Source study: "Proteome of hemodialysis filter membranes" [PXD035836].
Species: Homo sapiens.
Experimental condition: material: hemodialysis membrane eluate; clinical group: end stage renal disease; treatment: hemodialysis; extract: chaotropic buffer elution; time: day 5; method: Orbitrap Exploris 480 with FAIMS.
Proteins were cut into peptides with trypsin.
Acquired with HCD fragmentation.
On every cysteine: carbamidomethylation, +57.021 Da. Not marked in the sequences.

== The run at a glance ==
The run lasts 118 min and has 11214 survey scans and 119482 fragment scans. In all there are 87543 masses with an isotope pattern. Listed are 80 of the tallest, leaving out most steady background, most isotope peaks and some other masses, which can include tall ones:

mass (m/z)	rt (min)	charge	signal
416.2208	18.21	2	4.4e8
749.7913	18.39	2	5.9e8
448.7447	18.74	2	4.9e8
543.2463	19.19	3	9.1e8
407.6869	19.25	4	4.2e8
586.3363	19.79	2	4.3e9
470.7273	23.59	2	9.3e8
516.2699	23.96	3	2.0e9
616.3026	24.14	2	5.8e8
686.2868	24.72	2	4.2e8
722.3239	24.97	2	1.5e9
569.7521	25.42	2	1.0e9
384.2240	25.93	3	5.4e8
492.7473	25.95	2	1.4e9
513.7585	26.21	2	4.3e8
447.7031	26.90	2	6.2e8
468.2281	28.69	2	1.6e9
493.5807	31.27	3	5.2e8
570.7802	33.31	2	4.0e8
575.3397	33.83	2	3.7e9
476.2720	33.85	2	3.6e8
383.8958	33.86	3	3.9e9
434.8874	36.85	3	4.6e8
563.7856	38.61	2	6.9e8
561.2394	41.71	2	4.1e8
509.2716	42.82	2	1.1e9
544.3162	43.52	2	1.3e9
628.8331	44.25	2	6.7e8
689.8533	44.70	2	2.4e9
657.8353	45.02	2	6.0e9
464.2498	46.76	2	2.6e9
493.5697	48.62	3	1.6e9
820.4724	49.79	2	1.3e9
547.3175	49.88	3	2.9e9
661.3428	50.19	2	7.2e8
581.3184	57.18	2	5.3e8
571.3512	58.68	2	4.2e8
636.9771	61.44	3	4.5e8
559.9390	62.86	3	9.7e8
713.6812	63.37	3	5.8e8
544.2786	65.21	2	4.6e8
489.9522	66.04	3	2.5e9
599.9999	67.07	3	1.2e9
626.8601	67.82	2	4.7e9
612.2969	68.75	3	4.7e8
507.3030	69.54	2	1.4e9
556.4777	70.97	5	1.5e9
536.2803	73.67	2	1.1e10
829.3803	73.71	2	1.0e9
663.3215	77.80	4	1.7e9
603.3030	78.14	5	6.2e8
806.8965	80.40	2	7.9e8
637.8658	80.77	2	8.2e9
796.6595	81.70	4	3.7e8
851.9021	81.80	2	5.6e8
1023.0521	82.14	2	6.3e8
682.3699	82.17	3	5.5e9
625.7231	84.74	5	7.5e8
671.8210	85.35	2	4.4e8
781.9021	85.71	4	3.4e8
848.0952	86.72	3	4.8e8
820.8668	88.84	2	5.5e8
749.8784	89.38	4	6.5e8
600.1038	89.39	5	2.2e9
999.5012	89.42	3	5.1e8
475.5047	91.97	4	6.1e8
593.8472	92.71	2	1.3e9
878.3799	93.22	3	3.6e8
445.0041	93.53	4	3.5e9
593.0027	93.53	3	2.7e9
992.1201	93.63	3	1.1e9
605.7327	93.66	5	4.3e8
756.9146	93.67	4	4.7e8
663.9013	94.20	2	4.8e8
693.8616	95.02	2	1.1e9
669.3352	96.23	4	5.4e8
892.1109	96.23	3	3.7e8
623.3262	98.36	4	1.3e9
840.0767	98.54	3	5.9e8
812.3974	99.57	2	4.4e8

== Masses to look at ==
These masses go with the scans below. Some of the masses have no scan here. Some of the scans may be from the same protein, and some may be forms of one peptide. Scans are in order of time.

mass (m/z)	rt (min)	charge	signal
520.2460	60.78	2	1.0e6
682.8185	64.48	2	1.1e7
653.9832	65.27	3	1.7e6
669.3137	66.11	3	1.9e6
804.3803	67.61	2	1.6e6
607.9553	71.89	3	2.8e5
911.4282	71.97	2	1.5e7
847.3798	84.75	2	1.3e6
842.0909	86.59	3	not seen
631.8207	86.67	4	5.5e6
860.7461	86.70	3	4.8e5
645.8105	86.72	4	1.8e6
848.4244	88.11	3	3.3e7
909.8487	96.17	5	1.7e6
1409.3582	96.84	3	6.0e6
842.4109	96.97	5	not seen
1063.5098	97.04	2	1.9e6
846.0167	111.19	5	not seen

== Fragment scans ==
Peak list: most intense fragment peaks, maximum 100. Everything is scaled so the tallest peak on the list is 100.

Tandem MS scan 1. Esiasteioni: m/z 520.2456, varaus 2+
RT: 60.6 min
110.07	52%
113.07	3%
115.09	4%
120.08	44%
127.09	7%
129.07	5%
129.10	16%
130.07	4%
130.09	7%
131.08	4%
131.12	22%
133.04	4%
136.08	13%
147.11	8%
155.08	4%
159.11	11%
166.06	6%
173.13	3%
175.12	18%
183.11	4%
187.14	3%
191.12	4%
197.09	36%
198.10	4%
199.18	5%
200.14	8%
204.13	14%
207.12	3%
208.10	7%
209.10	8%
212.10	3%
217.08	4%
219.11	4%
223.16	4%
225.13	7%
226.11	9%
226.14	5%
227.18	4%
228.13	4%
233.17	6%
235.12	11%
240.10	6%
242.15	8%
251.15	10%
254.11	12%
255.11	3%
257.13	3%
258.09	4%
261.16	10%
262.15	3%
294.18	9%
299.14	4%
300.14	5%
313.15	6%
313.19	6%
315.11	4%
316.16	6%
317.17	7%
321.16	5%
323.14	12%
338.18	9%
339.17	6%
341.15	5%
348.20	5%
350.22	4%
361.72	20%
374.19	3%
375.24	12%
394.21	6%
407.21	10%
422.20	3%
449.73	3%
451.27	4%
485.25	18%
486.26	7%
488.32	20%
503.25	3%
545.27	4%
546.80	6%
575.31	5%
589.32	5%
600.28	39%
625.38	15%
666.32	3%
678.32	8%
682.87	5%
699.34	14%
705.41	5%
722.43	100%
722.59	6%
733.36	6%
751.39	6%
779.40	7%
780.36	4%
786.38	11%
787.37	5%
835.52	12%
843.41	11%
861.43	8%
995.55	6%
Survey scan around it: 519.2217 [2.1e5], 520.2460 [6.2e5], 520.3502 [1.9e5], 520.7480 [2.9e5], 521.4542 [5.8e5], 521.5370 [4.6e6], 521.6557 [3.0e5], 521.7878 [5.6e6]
What each peak is: y1 +R (175.12), y2 +Y (338.18), y3 +F (485.25), y4 +D (600.28), y5 +V (699.34), y6 +S (786.38), y7 +G (843.41), y7 2+ (422.20), b2 +VD[Dehydrated] (197.09), b3 +G (254.11), b4 +S (341.15), y2-NH3 (321.16), b4-H2O (323.14), a4 (313.15), Imm-F (120.08), Imm-Y (136.08), b2 iso1 (198.10)
Best match: VD[Dehydrated]GSVDFYR 0.90
From: Ficolin-2 (FCN2, Q15485)

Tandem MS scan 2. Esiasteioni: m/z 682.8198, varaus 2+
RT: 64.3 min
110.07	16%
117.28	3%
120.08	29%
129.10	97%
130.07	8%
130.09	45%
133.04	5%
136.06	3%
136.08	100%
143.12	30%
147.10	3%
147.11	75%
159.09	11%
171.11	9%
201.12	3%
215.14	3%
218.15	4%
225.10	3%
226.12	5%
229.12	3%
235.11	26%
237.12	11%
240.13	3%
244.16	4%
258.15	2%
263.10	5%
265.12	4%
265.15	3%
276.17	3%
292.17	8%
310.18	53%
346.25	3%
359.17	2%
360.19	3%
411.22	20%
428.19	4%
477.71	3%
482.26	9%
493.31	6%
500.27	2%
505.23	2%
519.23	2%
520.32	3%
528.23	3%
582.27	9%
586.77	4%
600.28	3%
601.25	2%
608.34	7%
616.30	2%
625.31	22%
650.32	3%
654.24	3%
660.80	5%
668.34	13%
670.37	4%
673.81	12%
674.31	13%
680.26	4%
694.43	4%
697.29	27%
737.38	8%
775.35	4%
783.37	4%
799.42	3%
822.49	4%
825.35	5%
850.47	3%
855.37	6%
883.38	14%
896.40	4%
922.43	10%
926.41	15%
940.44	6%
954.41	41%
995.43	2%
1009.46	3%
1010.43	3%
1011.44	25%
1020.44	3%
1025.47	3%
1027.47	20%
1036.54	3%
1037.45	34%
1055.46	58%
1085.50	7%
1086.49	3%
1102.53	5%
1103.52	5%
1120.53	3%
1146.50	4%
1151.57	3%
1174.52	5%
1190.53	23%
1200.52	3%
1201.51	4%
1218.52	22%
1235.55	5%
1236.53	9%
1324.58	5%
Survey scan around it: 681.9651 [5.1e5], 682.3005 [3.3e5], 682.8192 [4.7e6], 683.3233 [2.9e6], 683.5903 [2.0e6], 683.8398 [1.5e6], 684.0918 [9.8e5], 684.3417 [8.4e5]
What each peak is: y1 +K (147.11), y2 +Y (310.18), y3 +T (411.22), y4 +A (482.26), y5 +W (668.34), y6 +D (783.37), y8 +YR (1102.53), y9 2+ +F (625.31), b2 +DF (263.10), b4 +YR (582.27), b5 +D (697.29), b6 +W (883.38), b7 +A (954.41), b7 2+ (477.71), b8 +T (1055.46), b8 2+ (528.23), b9 +Y (1218.52), y1-H2O (129.10), y1-NH3 (130.09), y2-H2O (292.17), y5-H2O (650.32), y8-NH3 (1085.50), y9-H2O 2+ (616.30), b5-NH3 (680.26), b8-H2O (1037.45), b8-H2O 2+ (519.23), b9-H2O (1200.52), b9-NH3 (1201.51), b9-NH3 2+ (601.25), a2 (235.11), a6 (855.37), a7 (926.41), a8 (1027.47), a9 (1190.53), precursor-H2O 2+ (673.81), int TY-CO (237.12), int TY (265.12), int WAT (359.17), Imm-F (120.08), Imm-Y (136.08), Imm-W (159.09), precursor-H2O 2+ iso1 (674.31)
Best match: DFYRDWATYK 0.99
From: Ficolin-2 (FCN2, Q15485)

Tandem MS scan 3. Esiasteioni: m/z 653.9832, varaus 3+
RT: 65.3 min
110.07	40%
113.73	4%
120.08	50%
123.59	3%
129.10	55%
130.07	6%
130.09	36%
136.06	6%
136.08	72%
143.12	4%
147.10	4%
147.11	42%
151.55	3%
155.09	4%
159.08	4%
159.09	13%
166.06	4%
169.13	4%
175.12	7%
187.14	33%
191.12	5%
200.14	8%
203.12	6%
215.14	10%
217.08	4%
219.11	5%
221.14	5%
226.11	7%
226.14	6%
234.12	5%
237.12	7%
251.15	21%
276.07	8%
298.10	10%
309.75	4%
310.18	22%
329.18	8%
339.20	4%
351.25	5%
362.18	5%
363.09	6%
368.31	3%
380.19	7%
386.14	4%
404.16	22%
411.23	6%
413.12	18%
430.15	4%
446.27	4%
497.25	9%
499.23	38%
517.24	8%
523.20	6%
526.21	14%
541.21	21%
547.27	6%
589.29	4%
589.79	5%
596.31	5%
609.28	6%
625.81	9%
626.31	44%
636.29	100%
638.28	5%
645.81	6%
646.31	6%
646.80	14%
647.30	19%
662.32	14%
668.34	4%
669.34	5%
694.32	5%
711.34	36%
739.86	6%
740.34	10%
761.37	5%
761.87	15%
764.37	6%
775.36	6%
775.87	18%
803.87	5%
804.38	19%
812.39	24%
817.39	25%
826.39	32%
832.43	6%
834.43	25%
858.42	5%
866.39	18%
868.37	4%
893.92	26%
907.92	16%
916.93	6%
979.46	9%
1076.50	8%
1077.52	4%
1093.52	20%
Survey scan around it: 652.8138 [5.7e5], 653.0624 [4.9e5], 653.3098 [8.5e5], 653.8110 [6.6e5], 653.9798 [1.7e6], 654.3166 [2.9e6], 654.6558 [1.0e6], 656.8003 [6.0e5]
Compared with scan 2, this peptide measures about 595.30 Da heavier. Recurring here: scan 2's y1, y2, y3 and y5. Moved by the same mass, divided by the ion's charge: that scan's b2 to 858.42 (b8 here), b7 2+ to 775.36 (b13 2+ here).
What each peak is: y1 +K (147.11), y2 +Y (310.18), y3 +T (411.23), y5 +WA (668.34), y12 2+ (775.87), y13 2+ +G (804.38), b5 (497.25), b6 +V (596.31), b7 +D (711.34), b8 +F (858.42), b10 2+ +YR (589.29), b11 2+ +D (646.80), b12 2+ +W (739.86), b13 2+ +A (775.36), y1-H2O (129.10), y1-NH3 (130.09), y15-NH3 2+ (893.92), b2-NH3 2+ (120.08), b7-NH3 (694.32), b11-NH3 2+ (638.28), b14-NH3 2+ (817.39), Imm-Y (136.08), Imm-W (159.09), b10 2+ iso1 (589.79), b11 2+ iso1 (647.30)
Best match: RVD[Dehydrated]GSVDFYRDWATYK 0.80
From: Ficolin-2 (FCN2, Q15485), if the peptide is right

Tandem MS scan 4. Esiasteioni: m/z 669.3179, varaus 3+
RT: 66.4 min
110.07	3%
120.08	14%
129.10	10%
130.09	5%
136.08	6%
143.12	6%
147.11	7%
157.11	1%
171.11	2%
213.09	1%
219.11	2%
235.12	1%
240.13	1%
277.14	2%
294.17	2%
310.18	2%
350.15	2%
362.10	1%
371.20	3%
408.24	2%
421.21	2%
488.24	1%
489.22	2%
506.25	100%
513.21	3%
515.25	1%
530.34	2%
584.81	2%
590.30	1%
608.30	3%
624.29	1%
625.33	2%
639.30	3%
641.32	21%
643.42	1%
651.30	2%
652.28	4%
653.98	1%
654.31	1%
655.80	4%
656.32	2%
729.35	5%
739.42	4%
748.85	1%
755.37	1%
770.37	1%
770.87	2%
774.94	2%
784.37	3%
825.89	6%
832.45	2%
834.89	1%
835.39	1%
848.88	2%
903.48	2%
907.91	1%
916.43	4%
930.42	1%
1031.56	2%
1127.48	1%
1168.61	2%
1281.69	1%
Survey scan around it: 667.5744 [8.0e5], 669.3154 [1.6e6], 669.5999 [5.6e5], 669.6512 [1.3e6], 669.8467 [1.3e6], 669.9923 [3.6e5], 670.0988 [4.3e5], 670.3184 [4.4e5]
Relative to scan 2, this peptide measures about 641.31 Da heavier. Shared peaks include that scan's y1 and y2. Moved by the same mass, divided by the ion's charge: that scan's b8 2+ to 848.88 (b14 2+ here).
What each peak is: y1 +K (147.11), y2 +Y (310.18), y9 2+ (639.30), b3 +RVD (371.20), b5 +GS (515.25), b7 +VD (729.35), b11 2+ (655.80), b12 2+ +W (748.85), b13 2+ +A (784.37), b14 2+ +T[Formyl] (848.88), b15 2+ +Y (930.42), y1-H2O (129.10), y1-NH3 (130.09), y3-H2O (421.21), y15-H2O 2+ (916.43), b2-NH3 2+ (120.08), Imm-Y (136.08)
Best match: RVDGSVDFYRDWAT[Formyl]YK 0.90
From: Ficolin-2 (FCN2, Q15485)

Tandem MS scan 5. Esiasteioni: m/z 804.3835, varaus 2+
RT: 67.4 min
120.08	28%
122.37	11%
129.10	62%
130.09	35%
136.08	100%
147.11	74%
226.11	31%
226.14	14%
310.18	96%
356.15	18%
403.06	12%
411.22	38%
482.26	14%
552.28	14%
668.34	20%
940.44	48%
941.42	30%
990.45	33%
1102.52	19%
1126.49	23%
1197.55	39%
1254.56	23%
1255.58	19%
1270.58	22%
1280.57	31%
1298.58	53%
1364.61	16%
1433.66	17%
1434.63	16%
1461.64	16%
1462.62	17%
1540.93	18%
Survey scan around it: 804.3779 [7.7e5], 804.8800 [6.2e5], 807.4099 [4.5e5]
Compared with scan 2, this peptide measures about 243.13 Da heavier. Recurring here: scan 2's y1, y2, y3, y4, y5 and y8. Moved by the same mass: that scan's b6 to 1126.49 (b9 here), b8 to 1298.58 (b11 here), b9 to 1461.64 (b12 here).
What each peak is: y1 +K (147.11), y2 +Y (310.18), y3 +T (411.22), y4 +A (482.26), y5 +W (668.34), y8 +YRD (1102.52), y10 +DF (1364.61), b9 (1126.49), b11 +AT (1298.58), b12 +Y (1461.64), y1-H2O (129.10), y1-NH3 (130.09), b3-H2O (226.11), b11-H2O (1280.57), a11 (1270.58), Imm-F (120.08), Imm-Y (136.08)
Best match: GSVDFYRDWATYK 0.99
From: Ficolin-2 (FCN2, Q15485)

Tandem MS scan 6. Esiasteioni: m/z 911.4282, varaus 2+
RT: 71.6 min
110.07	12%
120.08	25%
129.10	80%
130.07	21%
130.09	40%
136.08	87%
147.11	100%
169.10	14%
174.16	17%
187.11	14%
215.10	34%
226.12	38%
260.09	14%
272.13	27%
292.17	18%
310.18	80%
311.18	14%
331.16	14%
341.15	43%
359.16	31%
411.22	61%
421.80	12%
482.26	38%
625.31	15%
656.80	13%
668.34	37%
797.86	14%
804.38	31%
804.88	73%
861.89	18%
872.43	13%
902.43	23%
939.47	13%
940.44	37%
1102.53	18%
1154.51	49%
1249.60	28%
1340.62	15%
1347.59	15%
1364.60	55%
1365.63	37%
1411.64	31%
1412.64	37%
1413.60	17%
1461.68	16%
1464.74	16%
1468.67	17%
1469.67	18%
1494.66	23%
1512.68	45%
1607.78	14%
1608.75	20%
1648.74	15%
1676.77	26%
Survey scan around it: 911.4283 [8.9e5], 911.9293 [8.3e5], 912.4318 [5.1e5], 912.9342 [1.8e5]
Relative to scan 5, this peptide measures about 214.09 Da heavier. Recurring here: scan 5's y1, y2, y3, y4, y5 and y8. Moved by the same mass: scan 5's b11 to 1512.68 (b13 here).
What each peak is: y1 +K (147.11), y2 +Y (310.18), y3 +T (411.22), y4 +A (482.26), y5 +W (668.34), y7 +RD (939.47), y8 +Y (1102.53), y9 +F (1249.60), y9 2+ (625.31), y13 2+ (804.38), y14 2+ +D (861.89), b2 +VD (215.10), b3 +G (272.13), b4 +S (359.16), b10 (1154.51), b12 +WA (1411.64), b13 +T (1512.68), y1-H2O (129.10), y1-NH3 (130.09), y2-H2O (292.17), y10-NH3 (1347.59), b4-H2O (341.15), b13-H2O (1494.66), a2 (187.11), a4 (331.16), precursor-H2O 2+ (902.43), int DGS (260.09), Imm-F (120.08), Imm-Y (136.08), b12 iso1 (1412.64)
Best match: VDGSVDFYRDWATYK 0.99
From: Ficolin-2 (FCN2, Q15485)

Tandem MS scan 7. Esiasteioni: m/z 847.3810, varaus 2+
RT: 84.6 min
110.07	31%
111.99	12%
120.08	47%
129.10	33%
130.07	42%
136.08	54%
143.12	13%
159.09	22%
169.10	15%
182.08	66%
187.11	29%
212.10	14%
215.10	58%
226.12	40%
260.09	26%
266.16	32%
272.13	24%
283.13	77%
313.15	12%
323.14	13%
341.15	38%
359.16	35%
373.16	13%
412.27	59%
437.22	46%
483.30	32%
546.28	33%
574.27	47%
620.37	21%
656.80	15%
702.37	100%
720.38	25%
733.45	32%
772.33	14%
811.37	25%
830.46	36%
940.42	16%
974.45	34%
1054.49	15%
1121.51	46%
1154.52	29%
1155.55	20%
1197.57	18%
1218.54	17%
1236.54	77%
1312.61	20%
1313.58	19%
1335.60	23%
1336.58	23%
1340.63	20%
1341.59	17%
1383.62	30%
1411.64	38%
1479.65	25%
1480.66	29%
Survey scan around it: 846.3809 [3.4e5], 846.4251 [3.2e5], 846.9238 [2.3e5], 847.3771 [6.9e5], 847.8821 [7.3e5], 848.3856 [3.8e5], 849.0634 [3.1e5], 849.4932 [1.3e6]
Against scan 6, the neutral mass is about 128.09 Da lighter. Shared peaks include scan 6's b2, b3, b4, b10 and b12. Moved by the same mass: scan 6's y2 to 182.08 (y1 here), y3 to 283.13 (y2 here), y7 to 811.37 (y6 here), y8 to 974.45 (y7 here), y9 to 1121.51 (y8 here).
What each peak is: y1 +Y (182.08), y2 +T (283.13), y6 (811.37), y7 +Y (974.45), y8 +F (1121.51), y9 +D (1236.54), y10 +V (1335.60), y12 +GS (1479.65), b2 +VD (215.10), b3 +G (272.13), b4 +S (359.16), b10 (1154.52), b12 +WA (1411.64), y9-H2O (1218.54), b4-H2O (341.15), a2 (187.11), int DGS (260.09), Imm-F (120.08), Imm-Y (136.08), Imm-W (159.09), y12 iso1 (1480.66)
Best match: VDGSVDFYRDWATY 0.99
From: Ficolin-2 (FCN2, Q15485)

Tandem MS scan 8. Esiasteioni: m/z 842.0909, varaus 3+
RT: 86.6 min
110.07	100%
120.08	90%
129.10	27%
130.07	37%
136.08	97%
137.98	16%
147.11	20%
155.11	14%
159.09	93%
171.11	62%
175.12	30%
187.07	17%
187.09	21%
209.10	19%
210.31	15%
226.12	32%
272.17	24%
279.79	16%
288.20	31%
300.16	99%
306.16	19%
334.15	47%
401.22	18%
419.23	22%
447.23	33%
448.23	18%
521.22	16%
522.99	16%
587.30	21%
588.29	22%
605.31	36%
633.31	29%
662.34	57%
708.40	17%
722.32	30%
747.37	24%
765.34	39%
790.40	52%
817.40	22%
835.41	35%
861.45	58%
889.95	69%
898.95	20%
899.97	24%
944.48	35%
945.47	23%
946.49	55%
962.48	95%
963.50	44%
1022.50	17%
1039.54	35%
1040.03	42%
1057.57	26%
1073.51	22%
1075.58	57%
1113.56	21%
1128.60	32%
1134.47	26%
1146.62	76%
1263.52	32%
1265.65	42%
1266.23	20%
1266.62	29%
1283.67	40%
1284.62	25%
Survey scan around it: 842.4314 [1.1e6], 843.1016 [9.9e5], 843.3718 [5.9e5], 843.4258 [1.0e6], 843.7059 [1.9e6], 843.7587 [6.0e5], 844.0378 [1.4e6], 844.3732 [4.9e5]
What each peak is: y1 +R (175.12), y2 +L (288.20), y6 (662.34), y7 +Q (790.40), y8 +A (861.45), y9 +T (962.48), y10 +L (1075.58), y11 +A (1146.62), y12 +H (1283.67), y17 2+ (889.95), y18 2+ +L (946.49), y19 2+ +W (1039.54), b2 +LG (171.11), b3 +E (300.16), b4 +F (447.23), b5 +W (633.31), y9-H2O (944.48), y9-NH3 (945.47), y10-H2O (1057.57), y11-H2O (1128.60), y12-H2O (1265.65), y12-NH3 (1266.62), a4 (419.23), a5 (605.31), int GE (187.07), int HA (209.10), Imm-H (110.07), Imm-F (120.08), Imm-W (159.09)
Best match: LGEFWLGND[Dehydrated]NIHALTAQGTSELR 0.80
From: Ficolin-2 (FCN2, Q15485), if the peptide is right

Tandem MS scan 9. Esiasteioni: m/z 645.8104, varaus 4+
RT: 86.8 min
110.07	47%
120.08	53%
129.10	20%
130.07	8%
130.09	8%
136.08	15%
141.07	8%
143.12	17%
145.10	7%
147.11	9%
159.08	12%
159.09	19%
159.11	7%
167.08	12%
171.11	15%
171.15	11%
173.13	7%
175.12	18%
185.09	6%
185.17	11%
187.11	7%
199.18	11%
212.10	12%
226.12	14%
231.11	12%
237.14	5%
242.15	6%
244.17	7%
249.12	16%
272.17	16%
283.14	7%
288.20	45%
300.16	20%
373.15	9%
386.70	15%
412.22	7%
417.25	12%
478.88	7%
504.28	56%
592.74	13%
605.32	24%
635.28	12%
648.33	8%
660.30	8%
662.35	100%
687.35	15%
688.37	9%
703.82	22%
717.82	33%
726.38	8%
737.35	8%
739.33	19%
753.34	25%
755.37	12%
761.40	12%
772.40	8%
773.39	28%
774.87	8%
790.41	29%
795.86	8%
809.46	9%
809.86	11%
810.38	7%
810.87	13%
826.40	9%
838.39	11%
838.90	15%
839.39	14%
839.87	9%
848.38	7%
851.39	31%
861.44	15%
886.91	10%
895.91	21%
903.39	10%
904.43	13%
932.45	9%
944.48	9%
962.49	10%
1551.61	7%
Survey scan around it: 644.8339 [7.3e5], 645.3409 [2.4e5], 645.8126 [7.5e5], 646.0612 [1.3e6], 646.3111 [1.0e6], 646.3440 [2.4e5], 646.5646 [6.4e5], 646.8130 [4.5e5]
What each peak is: y1 +R (175.12), y2 +L (288.20), y3 +E (417.25), y4 +S (504.28), y5 +T (605.32), y6 +G (662.35), y7 +Q (790.41), y8 +A (861.44), y9 +T (962.49), b2 +LG (171.11), b3 +E (300.16), b12 2+ (717.82), b13 2+ +A (753.34), b14 2+ +L (809.86), b16 2+ +TA (895.91), y7-H2O (772.40), y7-NH3 (773.39), y7-H2O 2+ (386.70), y9-H2O (944.48), b15-H2O 2+ (851.39), b16-H2O 2+ (886.91), a2 (143.12), int GT-H2O (141.07), int GT (159.08), Imm-H (110.07), Imm-F (120.08), Imm-W (159.09)
Best match: LGEFWLGNDNIHALTAQGTSELR with a calcium ion in place of two protons (+37.947 Da) (unlocalised) 0.90
From: Ficolin-2 (FCN2, Q15485)

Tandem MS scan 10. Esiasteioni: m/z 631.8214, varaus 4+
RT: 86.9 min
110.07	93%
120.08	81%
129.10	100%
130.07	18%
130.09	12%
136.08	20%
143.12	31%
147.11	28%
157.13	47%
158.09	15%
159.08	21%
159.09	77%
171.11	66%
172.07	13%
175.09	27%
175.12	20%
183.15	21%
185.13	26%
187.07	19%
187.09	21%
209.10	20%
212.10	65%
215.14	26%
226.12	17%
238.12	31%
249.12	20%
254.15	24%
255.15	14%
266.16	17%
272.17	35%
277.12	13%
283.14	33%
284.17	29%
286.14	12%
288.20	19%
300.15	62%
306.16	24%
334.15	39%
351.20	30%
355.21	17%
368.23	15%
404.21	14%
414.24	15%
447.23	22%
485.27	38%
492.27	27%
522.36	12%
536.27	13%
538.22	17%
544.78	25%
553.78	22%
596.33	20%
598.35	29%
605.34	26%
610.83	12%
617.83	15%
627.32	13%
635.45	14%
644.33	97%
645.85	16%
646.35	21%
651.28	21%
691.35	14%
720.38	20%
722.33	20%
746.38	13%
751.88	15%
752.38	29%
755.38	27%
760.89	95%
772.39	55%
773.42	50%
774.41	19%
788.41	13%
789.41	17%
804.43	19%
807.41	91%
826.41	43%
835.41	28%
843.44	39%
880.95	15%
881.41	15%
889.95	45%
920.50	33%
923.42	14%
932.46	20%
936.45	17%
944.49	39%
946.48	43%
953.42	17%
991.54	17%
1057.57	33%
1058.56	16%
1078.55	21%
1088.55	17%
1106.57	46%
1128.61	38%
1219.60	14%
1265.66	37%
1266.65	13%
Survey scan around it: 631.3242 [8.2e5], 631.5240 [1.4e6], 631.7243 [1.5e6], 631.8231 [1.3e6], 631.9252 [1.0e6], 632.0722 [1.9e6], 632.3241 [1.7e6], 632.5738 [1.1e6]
What each peak is: y1 +R (175.12), y2 +L (288.20), y6 (644.33), y7 +Q (772.39), y8 +A (843.44), y9 +T (944.49), y10 +L (1057.57), y11 +A (1128.61), y12 +H (1265.66), y17 2+ (889.95), y18 2+ +L (946.48), b2 +LG (171.11), b3 +E (300.15), b4 +F (447.23), b6 +WL (746.38), y1-NH3 (158.09), y7-NH3 (755.38), y8-NH3 (826.41), y17-H2O 2+ (880.95), y17-NH3 2+ (881.41), b17-NH3 2+ (932.46), a2 (143.12), precursor-H2O 4+ (627.32), Imm-H (110.07), Imm-F (120.08), Imm-W (159.09)
Best match: LGEFWLGNDNIHALTAQGT[Dehydrated]SELR 0.40; LGEFWLGNDNIHALTAQGTS[Dehydrated]ELR 0.25; LGEFWLGNDNIHALTAQGTSE[Dehydrated]LR 0.20
From: Ficolin-2 (FCN2, Q15485)

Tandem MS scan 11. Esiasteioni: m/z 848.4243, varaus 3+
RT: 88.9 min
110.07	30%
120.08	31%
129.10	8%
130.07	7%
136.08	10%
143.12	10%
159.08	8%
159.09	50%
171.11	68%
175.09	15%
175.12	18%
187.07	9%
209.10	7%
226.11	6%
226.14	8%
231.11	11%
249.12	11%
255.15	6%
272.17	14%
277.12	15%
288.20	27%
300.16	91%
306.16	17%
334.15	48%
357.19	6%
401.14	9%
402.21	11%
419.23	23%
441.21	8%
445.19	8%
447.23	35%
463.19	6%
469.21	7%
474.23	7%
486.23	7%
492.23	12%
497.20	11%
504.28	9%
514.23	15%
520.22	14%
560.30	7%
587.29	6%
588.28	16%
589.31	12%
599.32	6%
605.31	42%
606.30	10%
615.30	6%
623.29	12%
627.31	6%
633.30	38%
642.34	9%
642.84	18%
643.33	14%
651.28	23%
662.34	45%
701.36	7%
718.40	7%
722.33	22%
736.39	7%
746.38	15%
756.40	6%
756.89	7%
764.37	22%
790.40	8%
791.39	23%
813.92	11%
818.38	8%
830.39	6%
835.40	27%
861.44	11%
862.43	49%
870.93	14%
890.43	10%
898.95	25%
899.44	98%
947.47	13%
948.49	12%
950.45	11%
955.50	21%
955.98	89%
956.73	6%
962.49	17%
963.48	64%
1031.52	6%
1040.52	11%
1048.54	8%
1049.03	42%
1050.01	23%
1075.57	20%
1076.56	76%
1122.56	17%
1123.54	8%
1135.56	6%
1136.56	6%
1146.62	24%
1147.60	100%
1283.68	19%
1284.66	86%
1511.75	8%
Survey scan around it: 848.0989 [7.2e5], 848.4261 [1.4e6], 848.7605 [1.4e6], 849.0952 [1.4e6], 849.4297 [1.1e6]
Relative to scan 9, the neutral mass is about 36.96 Da lighter. The peaks in common include that scan's b2, b3, y1, y2, y4 and y6.
What each peak is: y1 +R (175.12), y2 +L (288.20), y4 +SE (504.28), y6 +GT (662.34), y7 +Q[Deamidated] (791.39), y8 +A (862.43), y9 +T (963.48), y10 +L (1076.56), y11 +A (1147.60), y12 +H (1284.66), y12 2+ (642.84), y14 2+ +NI (756.40), y15 2+ +D (813.92), y16 2+ +N (870.93), y17 2+ +G (899.44), y18 2+ +L (955.98), y19 2+ +W (1049.03), y20 2+ +F (1122.56), b2 +LG (171.11), b3 +E (300.16), b4 +F (447.23), b5 +W (633.30), b6 +L (746.38), y17-H2O 2+ (890.43), y18-NH3 2+ (947.47), y19-NH3 2+ (1040.52), b5-H2O (615.30), a2 (143.12), a4 (419.23), a5 (605.31), a6 (718.40), int GT (159.08), int GE (187.07), int HA (209.10), int EF-CO (249.12), int EF (277.12), int WLG (357.19), int GNDN (401.14), int GEFW (520.22), Imm-H (110.07), Imm-F (120.08), Imm-W (159.09)
Best match: LGEFWLGNDNIHALTAQ[Deamidated]GTSELR 0.98
From: Ficolin-2 (FCN2, Q15485)

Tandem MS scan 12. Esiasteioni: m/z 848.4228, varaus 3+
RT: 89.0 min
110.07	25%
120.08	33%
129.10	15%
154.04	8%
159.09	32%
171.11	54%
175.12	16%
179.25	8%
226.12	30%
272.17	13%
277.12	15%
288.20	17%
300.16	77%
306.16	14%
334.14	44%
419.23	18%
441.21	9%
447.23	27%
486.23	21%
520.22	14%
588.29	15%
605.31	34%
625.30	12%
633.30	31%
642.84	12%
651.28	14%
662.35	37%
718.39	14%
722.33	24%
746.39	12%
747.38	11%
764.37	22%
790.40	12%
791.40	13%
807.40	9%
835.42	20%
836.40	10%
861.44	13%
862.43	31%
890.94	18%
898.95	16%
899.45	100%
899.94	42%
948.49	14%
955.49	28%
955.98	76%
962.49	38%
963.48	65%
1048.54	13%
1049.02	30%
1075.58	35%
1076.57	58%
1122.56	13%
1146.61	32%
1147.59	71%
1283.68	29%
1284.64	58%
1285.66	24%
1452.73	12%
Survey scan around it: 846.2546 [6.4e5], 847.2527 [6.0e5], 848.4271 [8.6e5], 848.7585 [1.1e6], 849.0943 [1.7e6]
What each peak is: y1 +R (175.12), y2 +L (288.20), y6 (662.35), y7 +Q[Deamidated] (791.40), y8 +A (862.43), y9 +T (963.48), y10 +L (1076.57), y11 +A (1147.59), y12 +H (1284.64), y12 2+ (642.84), y17 2+ (899.45), y18 2+ +L (955.98), y19 2+ +W (1049.02), y20 2+ +F (1122.56), b2 +LG (171.11), b3 +E (300.16), b4 +F (447.23), b5 +W (633.30), b6 +L (746.39), y14-H2O 2+ (747.38), y17-NH3 2+ (890.94), a4 (419.23), a5 (605.31), a6 (718.39), int EF (277.12), int GEFW (520.22), Imm-H (110.07), Imm-F (120.08), Imm-W (159.09)
Best match: LGEFWLGNDNIHALTAQ[Deamidated]GTSELR 0.45; LGEFWLGN[Deamidated]DNIHALTAQGTSELR 0.25; LGEFWLGNDN[Deamidated]IHALTAQGTSELR 0.25
From: Ficolin-2 (FCN2, Q15485)

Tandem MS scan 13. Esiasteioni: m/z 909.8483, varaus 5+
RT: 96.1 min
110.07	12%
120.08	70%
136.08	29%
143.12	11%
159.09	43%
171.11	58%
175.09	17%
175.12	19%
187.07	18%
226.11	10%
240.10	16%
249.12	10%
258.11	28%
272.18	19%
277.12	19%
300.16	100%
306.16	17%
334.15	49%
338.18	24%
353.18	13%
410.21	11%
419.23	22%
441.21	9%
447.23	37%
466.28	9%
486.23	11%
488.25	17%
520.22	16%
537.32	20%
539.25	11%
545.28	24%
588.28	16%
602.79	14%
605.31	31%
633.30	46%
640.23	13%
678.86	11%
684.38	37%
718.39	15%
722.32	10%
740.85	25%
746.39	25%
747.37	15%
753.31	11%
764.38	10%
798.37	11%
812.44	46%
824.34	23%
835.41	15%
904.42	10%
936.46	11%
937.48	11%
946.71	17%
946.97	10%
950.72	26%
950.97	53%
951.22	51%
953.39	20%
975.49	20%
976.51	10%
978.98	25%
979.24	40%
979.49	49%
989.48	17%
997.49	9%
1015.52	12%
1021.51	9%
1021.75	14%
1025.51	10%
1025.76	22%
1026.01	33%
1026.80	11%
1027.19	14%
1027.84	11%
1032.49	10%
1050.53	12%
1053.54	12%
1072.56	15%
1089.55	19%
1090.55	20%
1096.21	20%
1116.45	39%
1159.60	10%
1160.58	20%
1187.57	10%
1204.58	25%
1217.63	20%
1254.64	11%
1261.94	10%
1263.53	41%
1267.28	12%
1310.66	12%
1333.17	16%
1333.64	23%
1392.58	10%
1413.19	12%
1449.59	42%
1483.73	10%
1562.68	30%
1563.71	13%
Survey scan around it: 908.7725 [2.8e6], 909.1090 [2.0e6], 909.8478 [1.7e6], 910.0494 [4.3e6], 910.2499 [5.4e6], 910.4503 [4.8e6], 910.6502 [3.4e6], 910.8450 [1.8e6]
Against scan 9, the neutral mass is about 1964.99 Da heavier. Recurring here: scan 9's b2, b3 and y1.
What each peak is: y1 +R (175.12), y2 +Y (338.18), y3 +K (466.28), y4 +A (537.32), y5 +F (684.38), y6 +Q (812.44), y7 +Y (975.49), y7 2+ (488.25), y8 +N (1089.55), y8 2+ (545.28), y9 +D (1204.58), y9 2+ (602.79), y10 +E (1333.64), y11 2+ +F (740.85), y12 2+ +D (798.37), y14 2+ +LV (904.42), y18 3+ (764.38), y22 2+ (1333.17), y27 3+ (1050.53), y28 3+ +H (1096.21), y33 3+ (1267.28), b2 +LG (171.11), b3 +E (300.16), b4 +F (447.23), b5 +W (633.30), b6 +L (746.39), b9 +GND (1032.49), y9-NH3 (1187.57), a2 (143.12), a4 (419.23), a5 (605.31), a6 (718.39), int GE (187.07), int EF-CO (249.12), int EF (277.12), int GEFW (520.22), Imm-H (110.07), Imm-F (120.08), Imm-Y (136.08), Imm-W (159.09), y8 iso1 (1090.55)
Best match: LGEFWLGNDNIHALTAQGTSELRVDLVDFEDNYQFAKYR 0.99
From: Ficolin-2 (FCN2, Q15485)

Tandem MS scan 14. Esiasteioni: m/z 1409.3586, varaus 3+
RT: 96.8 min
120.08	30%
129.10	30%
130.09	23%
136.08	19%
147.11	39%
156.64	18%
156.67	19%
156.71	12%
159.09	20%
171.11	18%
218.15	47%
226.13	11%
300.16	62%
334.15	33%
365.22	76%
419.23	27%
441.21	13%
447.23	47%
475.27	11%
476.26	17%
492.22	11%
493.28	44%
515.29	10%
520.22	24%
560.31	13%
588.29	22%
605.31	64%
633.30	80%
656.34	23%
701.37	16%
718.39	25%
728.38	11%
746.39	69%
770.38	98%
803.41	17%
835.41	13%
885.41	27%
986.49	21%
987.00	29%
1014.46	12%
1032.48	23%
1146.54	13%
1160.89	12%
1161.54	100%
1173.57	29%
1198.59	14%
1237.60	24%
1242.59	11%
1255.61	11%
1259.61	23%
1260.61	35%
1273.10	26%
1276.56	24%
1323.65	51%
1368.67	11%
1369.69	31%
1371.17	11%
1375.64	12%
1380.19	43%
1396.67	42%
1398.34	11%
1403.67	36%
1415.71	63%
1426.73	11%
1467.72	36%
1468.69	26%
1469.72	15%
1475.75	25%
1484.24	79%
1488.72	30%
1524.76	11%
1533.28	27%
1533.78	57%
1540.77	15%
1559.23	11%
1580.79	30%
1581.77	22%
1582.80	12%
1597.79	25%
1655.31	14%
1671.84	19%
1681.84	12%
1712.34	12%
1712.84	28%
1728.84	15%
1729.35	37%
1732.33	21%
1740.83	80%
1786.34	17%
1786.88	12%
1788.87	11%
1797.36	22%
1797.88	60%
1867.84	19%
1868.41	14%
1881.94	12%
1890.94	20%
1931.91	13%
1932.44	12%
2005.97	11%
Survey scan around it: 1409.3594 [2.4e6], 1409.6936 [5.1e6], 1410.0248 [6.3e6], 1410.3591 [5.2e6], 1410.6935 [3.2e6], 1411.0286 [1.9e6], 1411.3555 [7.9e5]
Compared with scan 13, this peptide measures about 319.15 Da lighter. The peaks in common include that scan's b2, b3, b4, b5, b6 and b9. Moved by the same mass, divided by the ion's charge: that scan's y6 to 493.28 (y4 here), y7 to 656.34 (y5 here), y8 to 770.38 (y6 here), y22 2+ to 1173.57 (y20 2+ here).
What each peak is: y1 +K (147.11), y2 +A (218.15), y3 +F (365.22), y4 +Q (493.28), y5 +Y (656.34), y6 +N (770.38), y7 +D (885.41), y8 +E (1014.46), y9 +F (1161.54), y10 +D (1276.56), y12 +LV (1488.72), y16 2+ (986.49), y20 2+ (1173.57), y21 2+ +Q (1237.60), y22 2+ +A (1273.10), y23 2+ +T (1323.65), y24 2+ +L (1380.19), y25 2+ +A (1415.71), y26 2+ +H (1484.24), y27 2+ +I (1540.77), y28 2+ +N (1597.79), y29 2+ +D (1655.31), y30 2+ +N (1712.34), y31 2+ +G (1740.83), y32 2+ +L (1797.36), b2 +LG (171.11), b3 +E (300.16), b4 +F (447.23), b5 +W (633.30), b6 +L (746.39), b7 +G (803.41), b9 +ND (1032.48), b10 +N (1146.54), b11 +I (1259.61), b12 +H (1396.67), b13 +A (1467.72), b14 +L (1580.79), b15 +T (1681.84), b25 2+ (1369.69), b27 2+ +LV (1475.75), b28 2+ +D (1533.28), b31 2+ +FED (1728.84), y1-H2O (129.10), y1-NH3 (130.09), y4-H2O (475.27), y4-NH3 (476.26), y24-H2O 2+ (1371.17), y31-NH3 2+ (1732.33), y32-NH3 2+ (1788.87), y33-NH3 2+ (1881.94), b6-H2O (728.38), b11-NH3 (1242.59), b28-NH3 2+ (1524.76), a4 (419.23), a5 (605.31), a6 (718.39), a12 (1368.67), precursor-NH3 3+ (1403.67), int GEFW (520.22), Imm-F (120.08), Imm-Y (136.08), Imm-W (159.09), y16 2+ iso1 (987.00), b11 iso1 (1260.61), b28 2+ iso1 (1533.78), y30 2+ iso1 (1712.84), b31 2+ iso1 (1729.35)
Best match: LGEFWLGNDNIHALTAQGTSELRVDLVDFEDNYQFAK 0.99
From: Ficolin-2 (FCN2, Q15485)

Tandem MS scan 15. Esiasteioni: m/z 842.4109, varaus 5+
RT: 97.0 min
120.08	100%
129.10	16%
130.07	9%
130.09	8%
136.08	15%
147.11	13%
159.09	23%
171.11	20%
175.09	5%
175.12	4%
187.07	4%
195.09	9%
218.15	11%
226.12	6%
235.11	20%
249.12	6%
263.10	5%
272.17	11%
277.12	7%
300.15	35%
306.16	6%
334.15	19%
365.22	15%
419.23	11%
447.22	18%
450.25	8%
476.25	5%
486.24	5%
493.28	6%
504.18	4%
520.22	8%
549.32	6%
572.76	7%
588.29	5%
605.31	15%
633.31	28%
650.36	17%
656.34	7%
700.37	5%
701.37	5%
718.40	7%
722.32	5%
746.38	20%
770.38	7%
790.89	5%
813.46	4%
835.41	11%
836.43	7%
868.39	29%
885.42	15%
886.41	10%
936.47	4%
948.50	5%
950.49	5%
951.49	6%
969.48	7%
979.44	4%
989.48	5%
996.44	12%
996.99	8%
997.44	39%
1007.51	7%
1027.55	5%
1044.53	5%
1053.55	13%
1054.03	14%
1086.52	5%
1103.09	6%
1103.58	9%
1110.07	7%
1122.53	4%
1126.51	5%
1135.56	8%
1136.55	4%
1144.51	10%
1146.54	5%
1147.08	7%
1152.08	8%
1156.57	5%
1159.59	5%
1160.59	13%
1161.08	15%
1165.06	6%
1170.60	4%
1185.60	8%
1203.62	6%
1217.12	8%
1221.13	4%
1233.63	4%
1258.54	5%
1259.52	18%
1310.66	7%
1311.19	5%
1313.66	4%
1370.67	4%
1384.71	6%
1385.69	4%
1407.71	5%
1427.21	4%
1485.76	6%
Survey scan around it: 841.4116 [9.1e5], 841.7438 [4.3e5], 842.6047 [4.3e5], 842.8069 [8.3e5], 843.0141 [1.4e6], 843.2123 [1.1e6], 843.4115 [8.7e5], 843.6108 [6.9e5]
What each peak is: y1 +K (147.11), y2 +A (218.15), y3 +F (365.22), y4 +Q (493.28), y5 +Y (656.34), y6 +N (770.38), y7 +D (885.42), y8 +E[Dehydrated] (996.44), y10 +DF (1258.54), b2 +LG (171.11), b3 +E (300.15), b4 +F (447.22), b5 +W (633.31), b6 +L (746.38), b10 (1146.54), b14 2+ (790.89), b18 2+ (969.48), y1-H2O (129.10), y1-NH3 (130.09), y4-NH3 (476.25), y7-NH3 (868.39), y9-NH3 (1126.51), a4 (419.23), a5 (605.31), a6 (718.40), int GE (187.07), int DF-CO (235.11), int EF-CO (249.12), int DF (263.10), int EF (277.12), int FW-CO (306.16), int FW (334.15), int E[Dehydrated]DNY (504.18), int GEFW (520.22), Imm-F (120.08), Imm-Y (136.08), Imm-W (159.09)
Best match: LGEFWLGNDNIHALTAQGTSELRVDLVDFE[Dehydrated]DNYQFAK 0.15; LGEFWLGNDNIHALTAQGTSELRVDLVD[Dehydrated]FEDNYQFAK 0.05; LGEFWLGNDNIHALTAQGT[Dehydrated]SELRVDLVDFEDNYQFAK 0.05
From: Ficolin-2 (FCN2, Q15485), if the peptide is right

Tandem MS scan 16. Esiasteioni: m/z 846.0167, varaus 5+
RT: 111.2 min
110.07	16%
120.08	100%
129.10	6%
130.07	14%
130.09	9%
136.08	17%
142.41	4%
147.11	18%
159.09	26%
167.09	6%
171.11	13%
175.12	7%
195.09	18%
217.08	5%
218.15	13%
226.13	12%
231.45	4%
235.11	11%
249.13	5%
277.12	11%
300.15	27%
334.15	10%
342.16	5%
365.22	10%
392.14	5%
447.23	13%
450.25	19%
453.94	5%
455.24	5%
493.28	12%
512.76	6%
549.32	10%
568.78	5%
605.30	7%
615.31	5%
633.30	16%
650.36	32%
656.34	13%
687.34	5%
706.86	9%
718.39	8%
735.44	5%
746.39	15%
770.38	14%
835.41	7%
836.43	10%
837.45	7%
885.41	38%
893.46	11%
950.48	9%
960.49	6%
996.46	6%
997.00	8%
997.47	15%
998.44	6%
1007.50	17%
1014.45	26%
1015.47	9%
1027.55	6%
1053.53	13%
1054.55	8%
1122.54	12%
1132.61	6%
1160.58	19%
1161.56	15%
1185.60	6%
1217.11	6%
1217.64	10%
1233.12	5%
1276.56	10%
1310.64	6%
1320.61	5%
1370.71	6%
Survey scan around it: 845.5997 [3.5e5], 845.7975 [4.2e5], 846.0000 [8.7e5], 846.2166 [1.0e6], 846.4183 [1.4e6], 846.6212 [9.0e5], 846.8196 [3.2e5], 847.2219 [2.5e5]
The same neutral mass as scan 14, in a different charge state, but 14 min later. Recurring here: scan 14's y2, y3, y4, y5, y6, y7, y8 and y10.
What each peak is: y1 +K (147.11), y2 +A (218.15), y3 +F (365.22), y4 +Q (493.28), y5 +Y (656.34), y6 +N (770.38), y7 +D (885.41), y8 +E (1014.45), y10 +DF (1276.56), b2 +LG (171.11), b3 +E (300.15), b4 +F (447.23), b5 +W (633.30), b6 +L (746.39), y1-H2O (129.10), y1-NH3 (130.09), b9-NH3 (1015.47), int SE (217.08), int EF-CO (249.13), int EF (277.12), int DFE (392.14), Imm-H (110.07), Imm-F (120.08), Imm-Y (136.08), Imm-W (159.09)
Best match: LGEFWLGNDNIHALTAQGTSELRVDLVDFEDNYQFAK 0.90
From: Ficolin-2 (FCN2, Q15485)

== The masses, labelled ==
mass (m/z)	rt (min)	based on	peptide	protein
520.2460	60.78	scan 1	VD[Dehydrated]GSVDFYR	FCN2
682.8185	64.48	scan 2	DFYRDWATYK	FCN2
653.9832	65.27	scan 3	RVD[Dehydrated]GSVDFYRDWATYK (uncertain)	FCN2, if the peptide is right
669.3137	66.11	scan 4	RVDGSVDFYRDWAT[Formyl]YK	FCN2
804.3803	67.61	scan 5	GSVDFYRDWATYK	FCN2
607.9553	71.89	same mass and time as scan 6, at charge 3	VDGSVDFYRDWATYK	FCN2
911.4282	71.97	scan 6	VDGSVDFYRDWATYK	FCN2
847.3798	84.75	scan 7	VDGSVDFYRDWATY	FCN2
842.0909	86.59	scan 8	LGEFWLGND[Dehydrated]NIHALTAQGTSELR (uncertain)	FCN2, if the peptide is right
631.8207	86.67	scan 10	LGEFWLGNDNIHALTAQGT[Dehydrated]SELR (site uncertain)	FCN2
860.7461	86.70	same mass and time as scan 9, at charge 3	LGEFWLGNDNIHALTAQGTSELR, carrying a calcium ion in place of two protons (+37.947 Da) at an undetermined site	FCN2
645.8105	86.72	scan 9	LGEFWLGNDNIHALTAQGTSELR + a calcium ion in place of two protons (+37.947 Da) (site open)	FCN2
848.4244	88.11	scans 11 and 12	LGEFWLGNDNIHALTAQ[Deamidated]GTSELR	FCN2
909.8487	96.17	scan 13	LGEFWLGNDNIHALTAQGTSELRVDLVDFEDNYQFAKYR	FCN2
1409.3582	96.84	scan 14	LGEFWLGNDNIHALTAQGTSELRVDLVDFEDNYQFAK	FCN2
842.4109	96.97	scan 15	LGEFWLGNDNIHALTAQGTSELRVDLVDFE[Dehydrated]DNYQFAK (only a guess)	FCN2, if the peptide is right
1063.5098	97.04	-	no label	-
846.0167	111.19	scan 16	LGEFWLGNDNIHALTAQGTSELRVDLVDFEDNYQFAK	FCN2

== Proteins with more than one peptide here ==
- Scans 1, 2, 4, 5, 6, 7, 9, 10, 11, 12, 13, 14 and 16: 9 peptides of Ficolin-2 (FCN2, Q15485). These scans cover residues 148-163 and 170-208 of its 313 residues. Scans 3, 8 and 15 may belong here too.